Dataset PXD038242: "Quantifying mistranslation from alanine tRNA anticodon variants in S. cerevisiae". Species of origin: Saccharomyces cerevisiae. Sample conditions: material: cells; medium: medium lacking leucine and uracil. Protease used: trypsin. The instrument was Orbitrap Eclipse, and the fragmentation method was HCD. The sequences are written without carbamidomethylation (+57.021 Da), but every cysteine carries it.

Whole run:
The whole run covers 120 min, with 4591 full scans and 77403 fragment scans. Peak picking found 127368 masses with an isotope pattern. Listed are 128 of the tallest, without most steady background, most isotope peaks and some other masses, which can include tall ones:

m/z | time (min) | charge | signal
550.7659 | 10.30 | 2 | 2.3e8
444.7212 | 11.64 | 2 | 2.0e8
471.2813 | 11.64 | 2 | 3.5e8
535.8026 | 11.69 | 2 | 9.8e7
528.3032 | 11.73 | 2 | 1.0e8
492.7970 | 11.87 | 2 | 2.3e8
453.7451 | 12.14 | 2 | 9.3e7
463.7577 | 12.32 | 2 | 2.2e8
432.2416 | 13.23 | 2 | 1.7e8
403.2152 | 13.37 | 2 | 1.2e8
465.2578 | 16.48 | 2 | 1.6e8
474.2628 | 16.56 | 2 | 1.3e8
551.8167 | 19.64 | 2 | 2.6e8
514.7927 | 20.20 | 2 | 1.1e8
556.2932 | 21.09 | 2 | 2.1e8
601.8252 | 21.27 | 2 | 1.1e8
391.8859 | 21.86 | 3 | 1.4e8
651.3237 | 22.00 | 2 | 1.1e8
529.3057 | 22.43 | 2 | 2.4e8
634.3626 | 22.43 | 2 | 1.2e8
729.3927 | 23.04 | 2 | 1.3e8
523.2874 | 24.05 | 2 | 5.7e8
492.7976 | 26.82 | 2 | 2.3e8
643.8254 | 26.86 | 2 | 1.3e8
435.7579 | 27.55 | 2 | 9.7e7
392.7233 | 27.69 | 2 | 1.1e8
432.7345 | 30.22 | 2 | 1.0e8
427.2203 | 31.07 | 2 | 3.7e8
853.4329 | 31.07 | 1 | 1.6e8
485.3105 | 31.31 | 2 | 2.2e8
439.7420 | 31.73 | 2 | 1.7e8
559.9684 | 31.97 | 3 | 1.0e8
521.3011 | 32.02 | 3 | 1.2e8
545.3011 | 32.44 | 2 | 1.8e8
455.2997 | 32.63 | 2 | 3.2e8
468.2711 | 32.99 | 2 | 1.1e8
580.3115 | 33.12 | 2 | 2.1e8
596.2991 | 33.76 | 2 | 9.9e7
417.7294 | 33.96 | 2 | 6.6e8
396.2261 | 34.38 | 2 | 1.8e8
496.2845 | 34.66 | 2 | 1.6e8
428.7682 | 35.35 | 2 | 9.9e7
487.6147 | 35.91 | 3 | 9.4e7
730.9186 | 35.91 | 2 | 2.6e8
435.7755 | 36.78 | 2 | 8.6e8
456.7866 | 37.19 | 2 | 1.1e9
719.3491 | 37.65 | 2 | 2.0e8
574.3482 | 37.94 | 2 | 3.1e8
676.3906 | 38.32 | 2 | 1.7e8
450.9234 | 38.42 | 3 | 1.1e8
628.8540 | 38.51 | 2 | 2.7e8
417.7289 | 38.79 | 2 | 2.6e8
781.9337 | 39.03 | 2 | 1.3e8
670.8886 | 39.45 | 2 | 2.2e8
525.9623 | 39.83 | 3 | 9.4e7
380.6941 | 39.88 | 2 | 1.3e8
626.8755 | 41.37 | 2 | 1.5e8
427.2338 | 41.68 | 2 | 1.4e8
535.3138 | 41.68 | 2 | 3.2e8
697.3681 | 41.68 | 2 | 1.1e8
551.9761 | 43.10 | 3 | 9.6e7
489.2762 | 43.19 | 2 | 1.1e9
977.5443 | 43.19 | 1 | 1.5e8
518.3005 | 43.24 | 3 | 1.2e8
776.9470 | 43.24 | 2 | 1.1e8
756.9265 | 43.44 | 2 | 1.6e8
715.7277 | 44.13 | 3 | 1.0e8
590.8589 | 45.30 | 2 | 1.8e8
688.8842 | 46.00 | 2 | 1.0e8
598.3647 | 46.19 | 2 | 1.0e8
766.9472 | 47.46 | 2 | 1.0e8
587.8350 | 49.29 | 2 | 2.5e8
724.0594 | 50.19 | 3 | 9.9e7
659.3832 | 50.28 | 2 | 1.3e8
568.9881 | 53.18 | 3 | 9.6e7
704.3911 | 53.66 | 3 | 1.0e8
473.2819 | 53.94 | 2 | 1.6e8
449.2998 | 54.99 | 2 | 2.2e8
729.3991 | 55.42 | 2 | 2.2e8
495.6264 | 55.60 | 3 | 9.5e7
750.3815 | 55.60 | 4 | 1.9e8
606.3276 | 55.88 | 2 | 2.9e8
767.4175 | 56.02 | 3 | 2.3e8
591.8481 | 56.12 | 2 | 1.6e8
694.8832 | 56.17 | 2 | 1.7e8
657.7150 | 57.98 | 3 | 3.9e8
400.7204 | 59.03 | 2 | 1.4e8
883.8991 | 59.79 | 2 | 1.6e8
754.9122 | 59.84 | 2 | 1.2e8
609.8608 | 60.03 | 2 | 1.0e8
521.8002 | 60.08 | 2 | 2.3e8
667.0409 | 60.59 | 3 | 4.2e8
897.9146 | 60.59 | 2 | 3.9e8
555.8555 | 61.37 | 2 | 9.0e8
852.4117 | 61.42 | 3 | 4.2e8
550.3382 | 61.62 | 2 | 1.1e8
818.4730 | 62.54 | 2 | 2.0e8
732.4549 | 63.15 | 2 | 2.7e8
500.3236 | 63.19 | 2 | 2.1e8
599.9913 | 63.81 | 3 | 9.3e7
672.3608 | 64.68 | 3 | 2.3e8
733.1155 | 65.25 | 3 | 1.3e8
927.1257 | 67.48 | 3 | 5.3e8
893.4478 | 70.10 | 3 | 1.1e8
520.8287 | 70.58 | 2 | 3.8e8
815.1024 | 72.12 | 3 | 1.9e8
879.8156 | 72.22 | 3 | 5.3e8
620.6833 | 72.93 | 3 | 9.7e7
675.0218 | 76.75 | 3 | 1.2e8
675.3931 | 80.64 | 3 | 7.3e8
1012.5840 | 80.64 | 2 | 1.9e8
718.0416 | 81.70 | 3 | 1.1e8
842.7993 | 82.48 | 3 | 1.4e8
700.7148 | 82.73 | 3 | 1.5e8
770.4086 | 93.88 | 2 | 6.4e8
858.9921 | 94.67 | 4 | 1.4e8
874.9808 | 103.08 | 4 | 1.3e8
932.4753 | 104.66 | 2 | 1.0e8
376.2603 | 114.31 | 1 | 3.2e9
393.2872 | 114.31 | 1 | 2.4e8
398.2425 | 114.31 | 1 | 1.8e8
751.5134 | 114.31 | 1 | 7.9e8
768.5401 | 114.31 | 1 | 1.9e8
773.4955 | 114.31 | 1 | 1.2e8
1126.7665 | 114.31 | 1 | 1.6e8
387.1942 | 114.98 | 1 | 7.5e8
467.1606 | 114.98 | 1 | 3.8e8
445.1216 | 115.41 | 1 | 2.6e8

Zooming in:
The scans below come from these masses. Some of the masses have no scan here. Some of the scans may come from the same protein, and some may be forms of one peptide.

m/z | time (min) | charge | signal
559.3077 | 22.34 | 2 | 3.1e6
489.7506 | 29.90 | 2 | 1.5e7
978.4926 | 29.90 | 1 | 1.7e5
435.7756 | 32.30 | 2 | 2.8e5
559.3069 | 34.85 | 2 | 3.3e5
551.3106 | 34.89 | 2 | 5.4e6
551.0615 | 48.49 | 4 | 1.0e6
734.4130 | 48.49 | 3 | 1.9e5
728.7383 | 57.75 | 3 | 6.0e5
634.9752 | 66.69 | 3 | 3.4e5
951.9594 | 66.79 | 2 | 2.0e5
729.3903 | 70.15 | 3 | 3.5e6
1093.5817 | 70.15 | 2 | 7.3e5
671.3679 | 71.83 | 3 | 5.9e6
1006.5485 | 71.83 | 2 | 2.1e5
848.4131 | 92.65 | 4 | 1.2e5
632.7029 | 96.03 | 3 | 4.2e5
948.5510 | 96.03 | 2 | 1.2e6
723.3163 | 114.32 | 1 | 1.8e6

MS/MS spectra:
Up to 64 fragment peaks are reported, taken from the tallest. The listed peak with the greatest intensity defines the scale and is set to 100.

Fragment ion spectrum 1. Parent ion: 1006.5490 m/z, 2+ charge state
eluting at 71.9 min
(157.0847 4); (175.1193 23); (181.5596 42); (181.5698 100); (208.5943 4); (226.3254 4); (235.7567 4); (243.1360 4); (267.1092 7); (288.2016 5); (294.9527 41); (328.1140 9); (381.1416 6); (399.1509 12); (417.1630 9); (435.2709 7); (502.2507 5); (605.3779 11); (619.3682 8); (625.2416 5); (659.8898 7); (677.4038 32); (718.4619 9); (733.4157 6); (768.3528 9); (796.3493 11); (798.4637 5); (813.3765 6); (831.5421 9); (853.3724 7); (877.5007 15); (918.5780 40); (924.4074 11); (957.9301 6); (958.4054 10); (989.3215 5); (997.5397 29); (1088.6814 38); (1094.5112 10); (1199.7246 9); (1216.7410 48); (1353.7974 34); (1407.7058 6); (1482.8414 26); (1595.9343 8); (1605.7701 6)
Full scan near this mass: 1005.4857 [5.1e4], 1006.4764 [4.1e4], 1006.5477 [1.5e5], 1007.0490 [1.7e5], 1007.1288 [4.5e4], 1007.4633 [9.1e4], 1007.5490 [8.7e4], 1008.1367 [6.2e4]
Candidate: EESALEHQK(ac)SILK(ac)FIR - probable
Protein: Eukaryotic translation initiation factor 2 subunit gamma (GCD11, P32481)
Peak identities: {"175.12": "y1", "243.14": "internal LE", "267.11": "internal EH", "288.20": "y2", "328.11": "b3-H2O", "399.15": "b4-H2O", "417.16": "b4", "435.27": "y3", "605.38": "y4", "677.40": "y10 2+", "718.46": "y5", "733.42": "y11-NH3 2+", "768.35": "a7", "796.35": "b7", "798.46": "y12 2+", "831.54": "y6", "877.50": "y14 2+", "918.58": "y7", "924.41": "b8", "997.54": "prec-H2O 2+", "1088.68": "y8", "1094.51": "b9", "1199.72": "y9-NH3", "1216.74": "y9", "1353.80": "y10", "1407.71": "b12", "1482.84": "y11", "1595.93": "y12"}

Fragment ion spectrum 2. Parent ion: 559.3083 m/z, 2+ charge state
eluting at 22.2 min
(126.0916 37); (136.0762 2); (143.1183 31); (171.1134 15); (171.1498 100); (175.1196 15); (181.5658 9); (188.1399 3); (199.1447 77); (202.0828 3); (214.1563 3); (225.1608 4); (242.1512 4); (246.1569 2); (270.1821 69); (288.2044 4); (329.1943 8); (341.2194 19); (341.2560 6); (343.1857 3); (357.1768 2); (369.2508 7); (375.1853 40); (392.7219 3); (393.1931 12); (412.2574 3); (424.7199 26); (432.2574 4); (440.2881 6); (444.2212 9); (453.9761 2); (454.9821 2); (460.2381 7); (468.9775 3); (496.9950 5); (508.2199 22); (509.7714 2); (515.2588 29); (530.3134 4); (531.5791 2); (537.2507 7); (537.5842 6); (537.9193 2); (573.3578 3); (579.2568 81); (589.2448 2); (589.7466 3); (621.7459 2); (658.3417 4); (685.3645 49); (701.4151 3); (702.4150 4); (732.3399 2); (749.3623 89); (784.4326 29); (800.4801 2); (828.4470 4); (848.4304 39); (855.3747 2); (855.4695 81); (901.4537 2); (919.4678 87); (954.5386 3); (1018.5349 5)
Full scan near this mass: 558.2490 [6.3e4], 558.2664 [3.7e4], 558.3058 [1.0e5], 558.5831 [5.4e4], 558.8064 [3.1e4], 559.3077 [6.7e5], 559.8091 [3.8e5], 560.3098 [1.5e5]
Candidate: VVAVK(ac)ADM(ox)AR - secure
Protein: Eukaryotic translation initiation factor 2 subunit gamma (GCD11, P32481)
Peak identities: {"126.09": "imm K(ac)-NH3", "143.12": "imm K(ac)", "171.11": "internal VA", "171.15": "a2", "175.12": "y1", "199.14": "b2", "214.16": "internal K(ac)A-CO", "242.15": "internal K(ac)A", "246.16": "y2", "270.18": "b3", "329.19": "y3-CH4SO", "341.22": "internal AVK(ac)", "341.26": "a4", "343.19": "y6-CH4SO 2+", "357.18": "internal K(ac)AD", "369.25": "b4", "375.19": "y6 2+", "392.72": "y7-CH4SO 2+", "393.19": "y3", "412.26": "internal AVK(ac)A", "424.72": "y7 2+", "440.29": "internal VAVK(ac)", "444.22": "y4-CH4SO", "460.24": "y8 2+", "508.22": "y4", "509.77": "y9 2+", "515.26": "y5-CH4SO", "579.26": "y5", "685.36": "y6-CH4SO", "732.34": "y6-NH3", "749.36": "y6", "784.43": "y7-CH4SO", "848.43": "y7", "855.47": "y8-CH4SO", "901.45": "y8-H2O", "919.47": "y8", "954.54": "y9-CH4SO", "1018.53": "y9"}

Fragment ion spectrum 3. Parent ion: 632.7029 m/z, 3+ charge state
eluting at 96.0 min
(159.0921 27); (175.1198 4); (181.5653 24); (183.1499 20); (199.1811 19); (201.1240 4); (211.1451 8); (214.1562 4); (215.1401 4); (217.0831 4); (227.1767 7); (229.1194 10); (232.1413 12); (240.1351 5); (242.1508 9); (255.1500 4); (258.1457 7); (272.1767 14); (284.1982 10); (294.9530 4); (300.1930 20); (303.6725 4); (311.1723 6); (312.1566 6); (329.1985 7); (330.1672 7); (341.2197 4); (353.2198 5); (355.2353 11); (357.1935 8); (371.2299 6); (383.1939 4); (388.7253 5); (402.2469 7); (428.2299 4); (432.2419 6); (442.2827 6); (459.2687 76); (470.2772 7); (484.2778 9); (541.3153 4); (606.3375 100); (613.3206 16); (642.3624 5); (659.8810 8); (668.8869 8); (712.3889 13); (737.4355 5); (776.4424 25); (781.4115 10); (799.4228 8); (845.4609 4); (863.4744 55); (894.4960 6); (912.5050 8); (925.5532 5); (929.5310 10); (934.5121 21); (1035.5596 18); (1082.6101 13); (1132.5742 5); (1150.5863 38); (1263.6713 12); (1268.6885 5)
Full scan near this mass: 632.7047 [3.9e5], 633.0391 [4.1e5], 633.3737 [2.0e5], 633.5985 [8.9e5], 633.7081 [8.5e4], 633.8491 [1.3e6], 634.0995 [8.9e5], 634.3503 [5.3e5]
Candidate: LIGWATIK(ac)K(ac)GTTLEPIA - uncertain
Protein: Eukaryotic translation initiation factor 2 subunit gamma (GCD11, P32481), if the peptide is right
Peak identities: {"159.09": "imm W", "199.18": "a2", "227.18": "b2", "284.20": "b3", "300.19": "y3", "442.28": "a4", "470.28": "b4", "541.32": "b5", "642.36": "b6", "668.89": "b12-H2O 2+", "737.44": "b7-H2O", "925.55": "b8"}

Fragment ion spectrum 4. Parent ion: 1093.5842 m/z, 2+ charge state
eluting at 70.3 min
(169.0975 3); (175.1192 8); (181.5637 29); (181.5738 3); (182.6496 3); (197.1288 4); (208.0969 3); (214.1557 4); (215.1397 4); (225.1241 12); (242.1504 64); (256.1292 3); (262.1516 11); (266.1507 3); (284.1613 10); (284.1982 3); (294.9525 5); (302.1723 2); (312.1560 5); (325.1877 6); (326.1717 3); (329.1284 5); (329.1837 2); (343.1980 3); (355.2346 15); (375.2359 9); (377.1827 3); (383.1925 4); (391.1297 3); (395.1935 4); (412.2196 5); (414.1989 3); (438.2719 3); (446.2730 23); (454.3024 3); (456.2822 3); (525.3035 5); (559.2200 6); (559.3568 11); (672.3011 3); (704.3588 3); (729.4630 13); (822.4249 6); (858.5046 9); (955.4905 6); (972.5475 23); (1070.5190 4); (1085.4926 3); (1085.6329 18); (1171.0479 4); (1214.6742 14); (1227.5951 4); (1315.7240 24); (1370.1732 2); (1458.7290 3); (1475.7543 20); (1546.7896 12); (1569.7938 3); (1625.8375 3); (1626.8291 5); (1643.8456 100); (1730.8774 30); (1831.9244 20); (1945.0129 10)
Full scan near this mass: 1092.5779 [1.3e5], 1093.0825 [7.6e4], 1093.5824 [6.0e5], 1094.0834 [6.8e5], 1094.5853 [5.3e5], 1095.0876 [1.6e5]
Candidate: LQLTSPACTEINEK(ac)IALSR - secure
Protein: Eukaryotic translation initiation factor 2 subunit gamma (GCD11, P32481)
Peak identities: {"169.10": "internal PA", "175.12": "y1", "197.13": "internal LT-H2O", "214.16": "a2", "215.14": "internal LT", "225.12": "b2-NH3", "242.15": "b2", "256.13": "internal SPA", "262.15": "y2", "284.16": "internal LTS-H2O", "284.20": "internal K(ac)I", "302.17": "internal LTS", "325.19": "internal QLT-H2O", "329.13": "internal PAC", "343.20": "internal QLT", "355.23": "b3", "375.24": "y3", "391.13": "internal CTE", "414.20": "internal NEK(ac)", "438.27": "b4-H2O", "446.27": "y4", "456.28": "b4", "525.30": "b5-H2O", "559.22": "internal PACTE", "559.36": "y5", "672.30": "internal PACTEI", "729.46": "y6", "822.42": "y14 2+", "858.50": "y7", "972.55": "y8", "1085.63": "y9", "1214.67": "y10", "1315.72": "y11", "1458.73": "y12-NH3", "1475.75": "y12", "1546.79": "y13", "1625.84": "y14-H2O", "1626.83": "y14-NH3", "1643.85": "y14", "1730.88": "y15", "1831.92": "y16", "1945.01": "y17"}

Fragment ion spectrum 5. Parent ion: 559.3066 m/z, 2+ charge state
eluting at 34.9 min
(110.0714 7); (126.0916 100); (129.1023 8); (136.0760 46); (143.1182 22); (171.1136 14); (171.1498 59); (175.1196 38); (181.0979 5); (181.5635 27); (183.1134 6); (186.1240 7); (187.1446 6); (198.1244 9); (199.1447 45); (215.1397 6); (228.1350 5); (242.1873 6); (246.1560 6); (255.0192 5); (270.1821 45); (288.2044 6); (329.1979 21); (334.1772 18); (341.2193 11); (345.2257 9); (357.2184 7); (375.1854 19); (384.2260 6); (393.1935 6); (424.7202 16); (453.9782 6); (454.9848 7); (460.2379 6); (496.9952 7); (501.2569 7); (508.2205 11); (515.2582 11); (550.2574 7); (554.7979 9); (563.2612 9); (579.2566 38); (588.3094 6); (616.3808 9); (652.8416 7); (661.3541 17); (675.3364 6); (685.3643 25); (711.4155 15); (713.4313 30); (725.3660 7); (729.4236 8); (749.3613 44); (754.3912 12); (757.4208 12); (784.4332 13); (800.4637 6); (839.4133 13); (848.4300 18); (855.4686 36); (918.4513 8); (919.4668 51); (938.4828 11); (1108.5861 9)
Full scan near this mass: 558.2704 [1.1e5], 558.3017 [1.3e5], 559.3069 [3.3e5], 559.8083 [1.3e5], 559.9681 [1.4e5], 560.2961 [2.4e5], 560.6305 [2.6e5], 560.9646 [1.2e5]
Same precursor as scan 2, but 13 min later. Recurring here: scan 2's y4, y5, y6, y6 2+, y7, y7 2+, y8 and y8 2+.
Candidate: VVAVK(ac)ADM(ox)AR - secure
Protein: Eukaryotic translation initiation factor 2 subunit gamma (GCD11, P32481)
Peak identities: {"126.09": "imm K(ac)-NH3", "143.12": "imm K(ac)", "171.15": "a2", "175.12": "y1", "199.14": "b2", "242.19": "a3", "246.16": "y2", "270.18": "b3", "341.22": "internal AVK(ac)", "375.19": "y6 2+", "393.19": "y3", "424.72": "y7 2+", "460.24": "y8 2+", "501.26": "y9-NH3 2+", "508.22": "y4", "515.26": "y5-CH4SO", "579.26": "y5", "685.36": "y6-CH4SO", "749.36": "y6", "784.43": "y7-CH4SO", "848.43": "y7", "855.47": "y8-CH4SO", "919.47": "y8"}

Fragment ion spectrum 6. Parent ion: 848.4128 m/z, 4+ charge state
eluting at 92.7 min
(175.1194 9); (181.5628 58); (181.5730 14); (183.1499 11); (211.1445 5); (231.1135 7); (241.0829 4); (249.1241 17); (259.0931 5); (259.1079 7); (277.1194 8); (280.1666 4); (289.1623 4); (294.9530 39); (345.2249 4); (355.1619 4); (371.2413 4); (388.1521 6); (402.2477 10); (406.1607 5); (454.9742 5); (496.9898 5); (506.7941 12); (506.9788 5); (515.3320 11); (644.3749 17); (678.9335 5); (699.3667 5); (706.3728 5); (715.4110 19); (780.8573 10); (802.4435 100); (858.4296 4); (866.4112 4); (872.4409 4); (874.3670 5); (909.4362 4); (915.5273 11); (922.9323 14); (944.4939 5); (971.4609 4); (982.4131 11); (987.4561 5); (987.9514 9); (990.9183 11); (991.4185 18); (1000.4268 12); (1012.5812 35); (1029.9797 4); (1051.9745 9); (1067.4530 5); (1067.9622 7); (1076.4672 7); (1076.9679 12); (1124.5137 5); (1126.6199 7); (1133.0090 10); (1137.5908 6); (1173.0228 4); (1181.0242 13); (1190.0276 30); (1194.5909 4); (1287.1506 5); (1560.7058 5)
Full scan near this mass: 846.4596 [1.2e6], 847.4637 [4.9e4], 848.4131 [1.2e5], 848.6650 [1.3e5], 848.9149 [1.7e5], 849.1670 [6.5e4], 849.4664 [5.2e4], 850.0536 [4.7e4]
Candidate: EFEEGGGLPEQPLNPDFS(ph)KLNPLSAEIINR - uncertain
Protein: Eukaryotic translation initiation factor 2 subunit gamma (GCD11, P32481), if the peptide is right
Peak identities: {"175.12": "y1", "183.15": "internal LP-CO", "211.14": "internal LP", "241.08": "internal EE-H2O", "249.12": "a2", "259.09": "internal EE", "259.11": "b2-H2O", "277.12": "b2", "289.16": "y2", "355.16": "internal PEQ", "388.15": "b3-H2O", "402.25": "y3", "406.16": "b3", "506.79": "y9 2+", "515.33": "y4", "644.37": "y5", "715.41": "y6", "802.44": "y7", "915.53": "y8", "1012.58": "y9", "1067.45": "b19-H2O 2+", "1067.96": "b19-NH3 2+", "1076.47": "b19 2+", "1076.97": "b19 2+ 13C", "1126.62": "y10", "1133.01": "b20 2+", "1181.02": "b21-H2O 2+", "1190.03": "b21 2+"}

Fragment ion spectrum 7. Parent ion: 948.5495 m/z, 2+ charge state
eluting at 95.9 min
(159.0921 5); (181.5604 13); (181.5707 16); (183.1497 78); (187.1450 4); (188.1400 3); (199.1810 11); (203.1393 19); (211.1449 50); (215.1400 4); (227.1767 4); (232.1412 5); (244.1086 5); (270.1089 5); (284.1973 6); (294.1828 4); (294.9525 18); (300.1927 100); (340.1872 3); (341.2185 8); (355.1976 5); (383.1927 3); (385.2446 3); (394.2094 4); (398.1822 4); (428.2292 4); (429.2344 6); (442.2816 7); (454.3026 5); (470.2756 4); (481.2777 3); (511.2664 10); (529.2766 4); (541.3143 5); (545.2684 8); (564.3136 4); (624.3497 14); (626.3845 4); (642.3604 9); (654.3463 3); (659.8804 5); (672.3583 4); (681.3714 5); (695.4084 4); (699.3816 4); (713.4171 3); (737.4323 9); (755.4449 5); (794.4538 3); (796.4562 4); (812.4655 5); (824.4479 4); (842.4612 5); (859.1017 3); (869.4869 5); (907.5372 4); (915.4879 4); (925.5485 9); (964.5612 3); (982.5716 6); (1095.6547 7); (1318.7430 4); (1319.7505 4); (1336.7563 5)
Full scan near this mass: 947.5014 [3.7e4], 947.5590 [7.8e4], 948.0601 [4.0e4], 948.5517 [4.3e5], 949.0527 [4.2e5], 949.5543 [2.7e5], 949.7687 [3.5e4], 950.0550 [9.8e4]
Candidate: LIGWATIK(ac)K(ac)GTTLEPIA - probable
Protein: Eukaryotic translation initiation factor 2 subunit gamma (GCD11, P32481)
Peak identities: {"159.09": "imm W", "199.18": "a2", "203.14": "y2", "227.18": "b2", "284.20": "b3", "300.19": "y3", "340.19": "internal LEP", "385.24": "internal TIK(ac)", "428.23": "internal IGWA", "429.23": "y4", "442.28": "a4", "454.30": "internal IK(ac)K(ac)", "470.28": "b4", "541.31": "b5", "624.35": "b6-H2O", "642.36": "b6", "737.43": "b7-H2O", "755.44": "b7", "907.54": "b8-H2O", "925.55": "b8", "1095.65": "b9", "1336.76": "b12-H2O"}

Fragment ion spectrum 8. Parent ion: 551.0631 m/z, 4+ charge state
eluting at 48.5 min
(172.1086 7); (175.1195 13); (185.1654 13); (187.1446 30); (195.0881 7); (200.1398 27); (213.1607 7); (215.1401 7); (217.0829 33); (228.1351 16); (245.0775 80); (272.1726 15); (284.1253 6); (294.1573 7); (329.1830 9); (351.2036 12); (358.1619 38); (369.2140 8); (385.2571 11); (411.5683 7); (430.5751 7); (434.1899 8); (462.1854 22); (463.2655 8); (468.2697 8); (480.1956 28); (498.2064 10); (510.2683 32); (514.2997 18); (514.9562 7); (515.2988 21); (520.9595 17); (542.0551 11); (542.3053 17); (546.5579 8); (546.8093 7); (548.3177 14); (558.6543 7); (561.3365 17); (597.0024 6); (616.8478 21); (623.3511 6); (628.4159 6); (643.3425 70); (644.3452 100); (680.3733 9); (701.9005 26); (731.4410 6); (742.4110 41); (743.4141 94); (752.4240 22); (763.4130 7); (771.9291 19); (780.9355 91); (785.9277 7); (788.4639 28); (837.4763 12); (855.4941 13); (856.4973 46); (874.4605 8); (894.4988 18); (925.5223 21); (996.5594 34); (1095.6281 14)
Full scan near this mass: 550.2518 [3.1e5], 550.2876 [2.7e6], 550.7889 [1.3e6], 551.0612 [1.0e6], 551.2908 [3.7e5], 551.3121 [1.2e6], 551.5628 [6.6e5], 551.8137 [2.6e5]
Candidate: QATINIGTIGHVAHGK(ac)STVVR - secure
Protein: Eukaryotic translation initiation factor 2 subunit gamma (GCD11, P32481)
Peak identities: {"172.11": "a2", "175.12": "y1", "187.14": "internal TI-CO", "195.09": "internal GH", "200.14": "internal IN-CO", "215.14": "internal TI", "228.14": "internal IN", "284.13": "b3-NH3", "294.16": "internal GHV", "329.18": "internal TIN", "411.57": "y11 3+", "430.58": "y12 3+", "463.27": "y8 2+", "468.27": "y13 3+", "510.27": "b5-H2O", "520.96": "y15 3+", "546.56": "prec-H2O 4+", "546.81": "prec-NH3 4+", "548.32": "y10 2+", "558.65": "y16 3+", "561.34": "y5", "616.85": "y11 2+", "623.35": "b6-H2O", "680.37": "b7-H2O", "701.90": "y13 2+", "731.44": "y6", "743.41": "y14-H2O 2+", "752.42": "y14 2+", "771.93": "y15-H2O 2+", "780.94": "y15 2+", "788.46": "y7", "837.48": "y16 2+", "894.50": "y17 2+", "925.52": "y8", "996.56": "y9", "1095.63": "y10"}
Looks chimeric with: DELVEELPR, 2+, precursor 550.29. Ions: b2 245.08, y2 272.17, b3 358.16, y3 385.26, y4 514.30, y5 643.34, y6 742.41, y7 855.49

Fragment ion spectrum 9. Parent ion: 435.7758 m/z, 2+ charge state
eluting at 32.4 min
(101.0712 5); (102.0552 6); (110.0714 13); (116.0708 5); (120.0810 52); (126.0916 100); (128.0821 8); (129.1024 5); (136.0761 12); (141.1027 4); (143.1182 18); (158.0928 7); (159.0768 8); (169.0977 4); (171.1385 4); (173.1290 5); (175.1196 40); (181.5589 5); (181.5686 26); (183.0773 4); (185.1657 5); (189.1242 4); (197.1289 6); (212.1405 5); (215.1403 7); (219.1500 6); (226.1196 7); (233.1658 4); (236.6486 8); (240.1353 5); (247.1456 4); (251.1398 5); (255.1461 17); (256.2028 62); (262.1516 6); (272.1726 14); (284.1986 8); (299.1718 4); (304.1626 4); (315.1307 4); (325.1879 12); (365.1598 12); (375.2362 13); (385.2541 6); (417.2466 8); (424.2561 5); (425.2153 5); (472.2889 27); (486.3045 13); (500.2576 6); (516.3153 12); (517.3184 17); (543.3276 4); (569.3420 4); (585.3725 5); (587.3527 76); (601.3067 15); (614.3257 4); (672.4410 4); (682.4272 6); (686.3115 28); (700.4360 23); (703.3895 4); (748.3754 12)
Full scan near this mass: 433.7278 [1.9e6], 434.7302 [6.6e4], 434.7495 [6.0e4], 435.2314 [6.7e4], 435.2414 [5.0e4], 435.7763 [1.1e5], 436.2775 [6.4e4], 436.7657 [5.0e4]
Candidate: K(ac)LTTLPR - secure
Protein: Transcriptional factor SWI5 (SWI5, P08153)
Peak identities: {"126.09": "imm K(ac)-NH3", "143.12": "a1", "158.09": "y1-NH3", "175.12": "y1", "255.15": "y2-NH3", "256.20": "a2", "272.17": "y2", "284.20": "b2", "385.25": "y3", "486.30": "y4", "569.34": "y5-H2O", "587.35": "y5", "682.43": "y6-H2O", "700.44": "y6"}

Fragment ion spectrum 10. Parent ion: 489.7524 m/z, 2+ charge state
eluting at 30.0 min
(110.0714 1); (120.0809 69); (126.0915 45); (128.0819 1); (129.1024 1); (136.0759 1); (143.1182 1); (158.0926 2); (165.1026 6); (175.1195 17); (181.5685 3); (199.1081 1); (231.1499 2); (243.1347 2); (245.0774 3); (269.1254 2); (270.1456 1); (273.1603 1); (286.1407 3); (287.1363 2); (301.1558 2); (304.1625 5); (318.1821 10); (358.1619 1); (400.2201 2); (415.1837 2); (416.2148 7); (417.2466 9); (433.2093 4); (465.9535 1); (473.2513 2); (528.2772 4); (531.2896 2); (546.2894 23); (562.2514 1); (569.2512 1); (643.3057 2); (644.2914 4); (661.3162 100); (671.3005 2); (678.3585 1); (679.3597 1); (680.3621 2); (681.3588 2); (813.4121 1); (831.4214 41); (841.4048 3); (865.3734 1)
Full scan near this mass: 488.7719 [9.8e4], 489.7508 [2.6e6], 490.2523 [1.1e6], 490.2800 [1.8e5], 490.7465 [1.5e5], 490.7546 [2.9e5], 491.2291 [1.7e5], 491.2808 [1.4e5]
Candidate: FK(ac)DELER - secure
Protein: Eukaryotic translation initiation factor 2 subunit gamma (GCD11, P32481)
Peak identities: {"120.08": "imm F", "126.09": "imm K(ac)-NH3", "143.12": "imm K(ac)", "158.09": "y1-NH3", "175.12": "y1", "243.13": "internal EL", "245.08": "internal DE", "286.14": "internal K(ac)D", "287.14": "y2-NH3", "301.16": "b2-NH3", "304.16": "y2", "318.18": "b2", "358.16": "internal DEL", "400.22": "y3-NH3", "415.18": "internal K(ac)DE", "416.21": "y6 2+", "417.25": "y3", "433.21": "b3", "528.28": "y4-H2O", "546.29": "y4", "562.25": "b4", "643.31": "y5-H2O", "644.29": "y5-NH3", "661.32": "y5", "813.41": "y6-H2O", "831.42": "y6"}

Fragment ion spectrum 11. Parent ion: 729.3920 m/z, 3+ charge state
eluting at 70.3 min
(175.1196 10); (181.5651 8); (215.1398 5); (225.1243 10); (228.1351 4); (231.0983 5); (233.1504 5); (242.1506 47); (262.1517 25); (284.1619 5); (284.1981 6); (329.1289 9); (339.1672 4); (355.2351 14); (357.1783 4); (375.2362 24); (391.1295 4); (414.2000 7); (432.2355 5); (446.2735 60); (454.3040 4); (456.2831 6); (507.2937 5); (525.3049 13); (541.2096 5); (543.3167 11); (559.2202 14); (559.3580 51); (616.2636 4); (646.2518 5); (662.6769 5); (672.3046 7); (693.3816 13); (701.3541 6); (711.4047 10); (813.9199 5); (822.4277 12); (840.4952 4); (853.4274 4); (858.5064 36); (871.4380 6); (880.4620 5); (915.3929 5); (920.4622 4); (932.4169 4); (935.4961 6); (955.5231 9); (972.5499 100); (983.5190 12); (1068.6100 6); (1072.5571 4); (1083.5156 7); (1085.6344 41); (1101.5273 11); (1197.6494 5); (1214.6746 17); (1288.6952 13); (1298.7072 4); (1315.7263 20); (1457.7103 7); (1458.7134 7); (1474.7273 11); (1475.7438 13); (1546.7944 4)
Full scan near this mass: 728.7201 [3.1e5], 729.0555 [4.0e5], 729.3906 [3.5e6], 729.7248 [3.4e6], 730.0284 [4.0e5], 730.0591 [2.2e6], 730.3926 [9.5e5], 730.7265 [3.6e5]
Same neutral mass as scan 4, in a different charge state and at about the same time. Recurring here: that scan's y7, y8, y9, y10, y11, y12, y13 and y14 2+.
Candidate: LQLTSPACTEINEK(ac)IALSR - secure
Protein: Eukaryotic translation initiation factor 2 subunit gamma (GCD11, P32481)
Peak identities: {"175.12": "y1", "215.14": "internal LT", "225.12": "b2-NH3", "228.14": "internal IN", "231.10": "internal TE", "242.15": "b2", "262.15": "y2", "284.20": "internal K(ac)I", "329.13": "internal PAC", "339.17": "internal EIN-H2O", "355.24": "b3", "357.18": "internal EIN", "375.24": "y3", "391.13": "internal CTE", "414.20": "internal NEK(ac)", "446.27": "y4", "456.28": "b4", "525.30": "b5-H2O", "543.32": "b5", "559.22": "internal PACTE", "559.36": "y5", "672.30": "internal PACTEI", "711.40": "b7", "813.92": "y14-NH3 2+", "822.43": "y14 2+", "840.50": "y7-H2O", "853.43": "b8-H2O", "858.51": "y7", "871.44": "b8", "955.52": "y8-NH3", "972.55": "y8", "1068.61": "y9-NH3", "1083.52": "b10-H2O", "1085.63": "y9", "1101.53": "b10", "1197.65": "y10-NH3", "1214.67": "y10", "1298.71": "y11-NH3", "1315.73": "y11", "1457.71": "b13", "1458.71": "b13 13C", "1475.74": "y12", "1546.79": "y13"}

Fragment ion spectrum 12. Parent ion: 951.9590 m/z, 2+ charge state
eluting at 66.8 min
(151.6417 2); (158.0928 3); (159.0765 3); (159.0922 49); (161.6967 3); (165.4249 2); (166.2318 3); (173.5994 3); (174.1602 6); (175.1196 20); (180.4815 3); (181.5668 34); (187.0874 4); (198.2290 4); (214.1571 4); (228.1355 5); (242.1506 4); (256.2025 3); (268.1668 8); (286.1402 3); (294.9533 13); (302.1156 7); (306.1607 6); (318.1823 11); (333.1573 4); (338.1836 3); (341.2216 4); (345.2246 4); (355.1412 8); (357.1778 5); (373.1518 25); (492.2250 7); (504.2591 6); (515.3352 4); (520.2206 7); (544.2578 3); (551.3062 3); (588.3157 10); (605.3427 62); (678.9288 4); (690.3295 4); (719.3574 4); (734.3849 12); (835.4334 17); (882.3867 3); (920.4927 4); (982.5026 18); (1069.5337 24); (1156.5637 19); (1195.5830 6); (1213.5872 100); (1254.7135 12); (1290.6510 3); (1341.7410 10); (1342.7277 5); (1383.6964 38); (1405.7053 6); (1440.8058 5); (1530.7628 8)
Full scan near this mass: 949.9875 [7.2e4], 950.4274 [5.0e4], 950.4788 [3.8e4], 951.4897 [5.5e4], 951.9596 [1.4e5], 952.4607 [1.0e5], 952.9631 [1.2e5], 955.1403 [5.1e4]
Candidate: ADWFK(ac)GSSFTEPK(ac)YR - probable
Protein: UBA domain-containing protein RUP1 (RUP1, Q12242)
Peak identities: {"158.09": "y1-NH3", "159.08": "a2", "159.09": "imm W", "175.12": "y1", "228.14": "internal K(ac)G", "268.17": "internal PK(ac)", "302.12": "internal DW", "318.18": "internal FK(ac)", "338.18": "y2", "355.14": "b3-H2O", "373.15": "b3", "492.23": "a4", "504.26": "internal WFK(ac)", "520.22": "b4", "588.32": "y4-NH3", "605.34": "y4", "690.33": "b5", "734.38": "y5", "835.43": "y6", "982.50": "y7", "1069.53": "y8", "1156.56": "y9", "1195.58": "y10-H2O", "1213.59": "y10", "1383.70": "y11", "1530.76": "y12"}

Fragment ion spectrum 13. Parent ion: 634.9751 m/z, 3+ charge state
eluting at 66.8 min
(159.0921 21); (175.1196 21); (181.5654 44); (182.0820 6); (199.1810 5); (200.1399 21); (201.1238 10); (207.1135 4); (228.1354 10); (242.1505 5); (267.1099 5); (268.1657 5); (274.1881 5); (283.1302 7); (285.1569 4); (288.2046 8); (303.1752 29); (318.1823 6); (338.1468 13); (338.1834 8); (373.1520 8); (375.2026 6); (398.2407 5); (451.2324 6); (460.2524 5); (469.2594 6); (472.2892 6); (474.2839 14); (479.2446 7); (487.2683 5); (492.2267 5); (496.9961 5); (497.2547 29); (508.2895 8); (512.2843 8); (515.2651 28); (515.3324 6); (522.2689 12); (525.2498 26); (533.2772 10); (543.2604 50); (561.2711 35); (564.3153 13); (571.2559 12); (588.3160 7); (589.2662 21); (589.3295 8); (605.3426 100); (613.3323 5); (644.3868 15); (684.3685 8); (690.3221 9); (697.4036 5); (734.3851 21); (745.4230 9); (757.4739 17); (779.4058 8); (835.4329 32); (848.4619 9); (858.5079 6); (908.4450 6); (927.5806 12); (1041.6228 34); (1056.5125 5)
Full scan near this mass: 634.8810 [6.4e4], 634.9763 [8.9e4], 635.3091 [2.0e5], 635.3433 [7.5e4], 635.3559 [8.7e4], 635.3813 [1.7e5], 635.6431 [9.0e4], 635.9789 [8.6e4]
The same neutral mass as scan 12, at another charge and at about the same time. The peaks in common include that scan's b3, b5, y1, y2, y4, y5 and y6.
Candidate: ADWFK(ac)GSSFTEPK(ac)YR - probable
Protein: UBA domain-containing protein RUP1 (RUP1, Q12242)
Peak identities: {"159.09": "imm W", "175.12": "y1", "303.18": "y4 2+", "338.18": "y2", "373.15": "b3", "375.20": "internal FK(ac)G", "508.29": "y3", "588.32": "y4-NH3", "605.34": "y4", "690.32": "b5", "734.39": "y5", "835.43": "y6"}

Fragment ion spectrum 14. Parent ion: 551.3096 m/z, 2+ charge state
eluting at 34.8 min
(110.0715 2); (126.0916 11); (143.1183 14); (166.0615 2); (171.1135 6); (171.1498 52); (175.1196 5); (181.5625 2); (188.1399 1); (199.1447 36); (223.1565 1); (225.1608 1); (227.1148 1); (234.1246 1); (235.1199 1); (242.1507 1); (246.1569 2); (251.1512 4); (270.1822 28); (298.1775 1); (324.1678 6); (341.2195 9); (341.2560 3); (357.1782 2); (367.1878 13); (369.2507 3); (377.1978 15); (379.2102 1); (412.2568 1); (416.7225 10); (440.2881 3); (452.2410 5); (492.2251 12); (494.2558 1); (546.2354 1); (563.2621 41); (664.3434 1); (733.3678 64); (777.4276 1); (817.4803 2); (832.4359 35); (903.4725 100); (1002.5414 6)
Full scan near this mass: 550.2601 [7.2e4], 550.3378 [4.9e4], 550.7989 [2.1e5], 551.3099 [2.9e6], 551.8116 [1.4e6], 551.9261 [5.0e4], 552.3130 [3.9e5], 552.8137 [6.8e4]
Relative to scan 5, this peptide measures about 15.99 Da lighter. The peaks in common include scan 5's b2, b3, y1 and y2. Shifted by that mass, divided by the ion's charge: that scan's y3 to 377.20, y4 to 492.23, y5 to 563.26, y6 to 733.37, y6 2+ to 367.19.
Candidate: VVAVK(ac)ADMAR - secure
Protein: Eukaryotic translation initiation factor 2 subunit gamma (GCD11, P32481)
Peak identities: {"126.09": "imm K(ac)-NH3", "143.12": "imm K(ac)", "171.11": "internal VA", "171.15": "a2", "175.12": "y1", "199.14": "b2", "242.15": "internal K(ac)A", "246.16": "y2", "270.18": "b3", "341.22": "internal AVK(ac)", "341.26": "a4", "357.18": "internal K(ac)AD", "367.19": "y6 2+", "369.25": "b4", "377.20": "y3", "412.26": "internal AVK(ac)A", "416.72": "y7 2+", "440.29": "internal VAVK(ac)", "452.24": "y8 2+", "492.23": "y4", "546.24": "y5-NH3", "563.26": "y5", "733.37": "y6", "832.44": "y7", "903.47": "y8", "1002.54": "y9"}

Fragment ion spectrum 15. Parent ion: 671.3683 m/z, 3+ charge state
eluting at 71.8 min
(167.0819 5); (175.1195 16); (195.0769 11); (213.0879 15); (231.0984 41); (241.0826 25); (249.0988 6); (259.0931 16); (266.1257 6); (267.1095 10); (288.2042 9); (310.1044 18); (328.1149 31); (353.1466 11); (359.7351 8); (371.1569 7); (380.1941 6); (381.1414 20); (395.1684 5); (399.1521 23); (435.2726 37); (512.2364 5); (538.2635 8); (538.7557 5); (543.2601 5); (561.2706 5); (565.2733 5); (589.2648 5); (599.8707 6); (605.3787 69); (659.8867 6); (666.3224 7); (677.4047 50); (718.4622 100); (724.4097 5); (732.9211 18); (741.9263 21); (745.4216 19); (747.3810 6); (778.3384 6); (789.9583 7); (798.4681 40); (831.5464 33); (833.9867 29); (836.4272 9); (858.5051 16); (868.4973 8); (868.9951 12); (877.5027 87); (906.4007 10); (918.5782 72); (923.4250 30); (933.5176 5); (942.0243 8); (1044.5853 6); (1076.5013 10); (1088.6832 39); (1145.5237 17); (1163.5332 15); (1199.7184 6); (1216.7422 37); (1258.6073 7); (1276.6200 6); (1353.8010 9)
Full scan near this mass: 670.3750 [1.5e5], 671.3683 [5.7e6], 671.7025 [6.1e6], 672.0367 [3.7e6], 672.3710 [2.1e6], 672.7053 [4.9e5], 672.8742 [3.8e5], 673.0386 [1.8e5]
Same neutral mass as scan 1, at another charge and at about the same time. The peaks in common include scan 1's y6, y7, y8, y9, y10, y10 2+, y12 2+ and y14 2+.
Candidate: EESALEHQK(ac)SILK(ac)FIR - probable
Protein: Eukaryotic translation initiation factor 2 subunit gamma (GCD11, P32481)
Peak identities: {"175.12": "y1", "231.10": "a2", "241.08": "b2-H2O", "249.10": "internal EH-H2O", "259.09": "b2", "266.13": "internal HQ", "267.11": "internal EH", "288.20": "y2", "328.11": "b3-H2O", "359.74": "y5 2+", "380.19": "internal LEH", "395.17": "internal EHQ", "399.15": "b4-H2O", "435.27": "y3", "512.24": "b5-H2O", "538.76": "b9-H2O 2+", "565.27": "internal EHQK(ac)", "599.87": "y9-H2O 2+", "605.38": "y4", "677.40": "y10 2+", "718.46": "y5", "732.92": "y11-H2O 2+", "741.93": "y11 2+", "778.34": "b7-H2O", "789.96": "y12-NH3 2+", "798.47": "y12 2+", "831.55": "y6", "833.99": "y13 2+", "868.50": "y14-H2O 2+", "869.00": "y14-NH3 2+", "877.50": "y14 2+", "906.40": "b8-H2O", "918.58": "y7", "933.52": "y15-NH3 2+", "942.02": "y15 2+", "1076.50": "b9-H2O", "1088.68": "y8", "1163.53": "b10-H2O", "1199.72": "y9-NH3", "1216.74": "y9", "1276.62": "b11-H2O", "1353.80": "y10"}

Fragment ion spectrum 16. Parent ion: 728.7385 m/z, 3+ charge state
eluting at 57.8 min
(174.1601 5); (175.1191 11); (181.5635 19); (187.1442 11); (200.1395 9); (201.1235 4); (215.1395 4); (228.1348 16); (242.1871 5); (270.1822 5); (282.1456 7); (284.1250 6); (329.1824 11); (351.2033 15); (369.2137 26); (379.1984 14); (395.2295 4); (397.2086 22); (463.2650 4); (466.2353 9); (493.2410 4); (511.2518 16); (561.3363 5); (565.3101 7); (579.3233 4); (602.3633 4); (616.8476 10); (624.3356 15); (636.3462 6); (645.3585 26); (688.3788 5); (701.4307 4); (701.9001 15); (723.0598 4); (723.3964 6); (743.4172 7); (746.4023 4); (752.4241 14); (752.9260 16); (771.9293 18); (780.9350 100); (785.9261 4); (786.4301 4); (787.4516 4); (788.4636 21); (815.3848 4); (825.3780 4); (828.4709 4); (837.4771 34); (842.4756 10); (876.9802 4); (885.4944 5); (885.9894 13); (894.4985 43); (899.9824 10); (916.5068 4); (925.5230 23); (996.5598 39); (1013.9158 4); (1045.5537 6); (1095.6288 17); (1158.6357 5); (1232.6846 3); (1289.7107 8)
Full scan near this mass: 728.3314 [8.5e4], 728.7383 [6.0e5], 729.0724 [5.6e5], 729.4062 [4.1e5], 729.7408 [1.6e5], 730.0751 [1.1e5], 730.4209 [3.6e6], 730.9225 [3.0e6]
Compared with scan 8, this peptide measures about 17.03 Da lighter. Shared peaks include that scan's y9, y10, y11 2+, y13 2+, y14 2+, y15 2+, y16 2+ and y17 2+.
Candidate: (pyro)-QATINIGTIGHVAHGK(ac)STVVR - secure
Protein: Eukaryotic translation initiation factor 2 subunit gamma (GCD11, P32481)
Peak identities: {"175.12": "y1", "187.14": "internal TI-CO", "200.14": "internal IN-CO", "201.12": "internal TV", "215.14": "internal TI", "228.13": "internal IN", "284.13": "b3", "329.18": "internal TIN", "369.21": "a4", "379.20": "b4-H2O", "397.21": "b4", "463.27": "y8 2+", "493.24": "b5-H2O", "511.25": "b5", "561.34": "y5", "616.85": "y11 2+", "624.34": "b6", "645.36": "y12 2+", "701.90": "y13 2+", "723.06": "prec-NH3 3+", "723.40": "prec-NH3 3+ 13C", "743.42": "y14-H2O 2+", "752.42": "y14 2+", "752.93": "y14 2+ 13C", "771.93": "y15-H2O 2+", "780.94": "y15 2+", "788.46": "y7", "828.47": "y16-H2O 2+", "837.48": "y16 2+", "885.49": "y17-H2O 2+", "885.99": "y17-NH3 2+", "894.50": "y17 2+", "925.52": "y8", "996.56": "y9", "1095.63": "y10", "1232.68": "y11", "1289.71": "y12"}

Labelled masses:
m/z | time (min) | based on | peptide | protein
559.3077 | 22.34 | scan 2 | VVAVK(ac)ADM(ox)AR | GCD11
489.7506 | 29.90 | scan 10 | FK(ac)DELER | GCD11
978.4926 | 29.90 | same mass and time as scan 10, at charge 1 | FK(ac)DELER | GCD11
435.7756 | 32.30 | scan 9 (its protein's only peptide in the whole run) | K(ac)LTTLPR | SWI5 (rests on one peptide)
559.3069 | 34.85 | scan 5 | VVAVK(ac)ADM(ox)AR | GCD11
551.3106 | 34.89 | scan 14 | VVAVK(ac)ADMAR | GCD11
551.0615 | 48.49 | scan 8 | QATINIGTIGHVAHGK(ac)STVVR | GCD11
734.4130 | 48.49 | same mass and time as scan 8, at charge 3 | QATINIGTIGHVAHGK(ac)STVVR | GCD11
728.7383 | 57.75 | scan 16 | (pyro)-QATINIGTIGHVAHGK(ac)STVVR | GCD11
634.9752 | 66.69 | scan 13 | ADWFK(ac)GSSFTEPK(ac)YR | RUP1
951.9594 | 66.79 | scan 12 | ADWFK(ac)GSSFTEPK(ac)YR | RUP1
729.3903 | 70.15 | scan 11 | LQLTSPACTEINEK(ac)IALSR | GCD11
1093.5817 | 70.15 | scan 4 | LQLTSPACTEINEK(ac)IALSR | GCD11
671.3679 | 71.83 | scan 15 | EESALEHQK(ac)SILK(ac)FIR | GCD11
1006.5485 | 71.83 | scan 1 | EESALEHQK(ac)SILK(ac)FIR | GCD11
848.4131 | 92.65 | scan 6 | EFEEGGGLPEQPLNPDFS(ph)KLNPLSAEIINR (uncertain) | GCD11, if the peptide is right
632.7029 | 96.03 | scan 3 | LIGWATIK(ac)K(ac)GTTLEPIA (only a guess) | GCD11, if the peptide is right
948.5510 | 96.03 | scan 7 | LIGWATIK(ac)K(ac)GTTLEPIA | GCD11
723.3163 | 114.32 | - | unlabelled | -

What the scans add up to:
- Scans 1, 2, 4, 5, 7, 8, 10, 11, 14, 15 and 16: 6 peptides of Eukaryotic translation initiation factor 2 subunit gamma (GCD11, P32481). These scans cover residues 98-118, 128-134, 256-271, 475-503 and 511-527 of its 527 residues. Scans 3 and 6 may belong here too.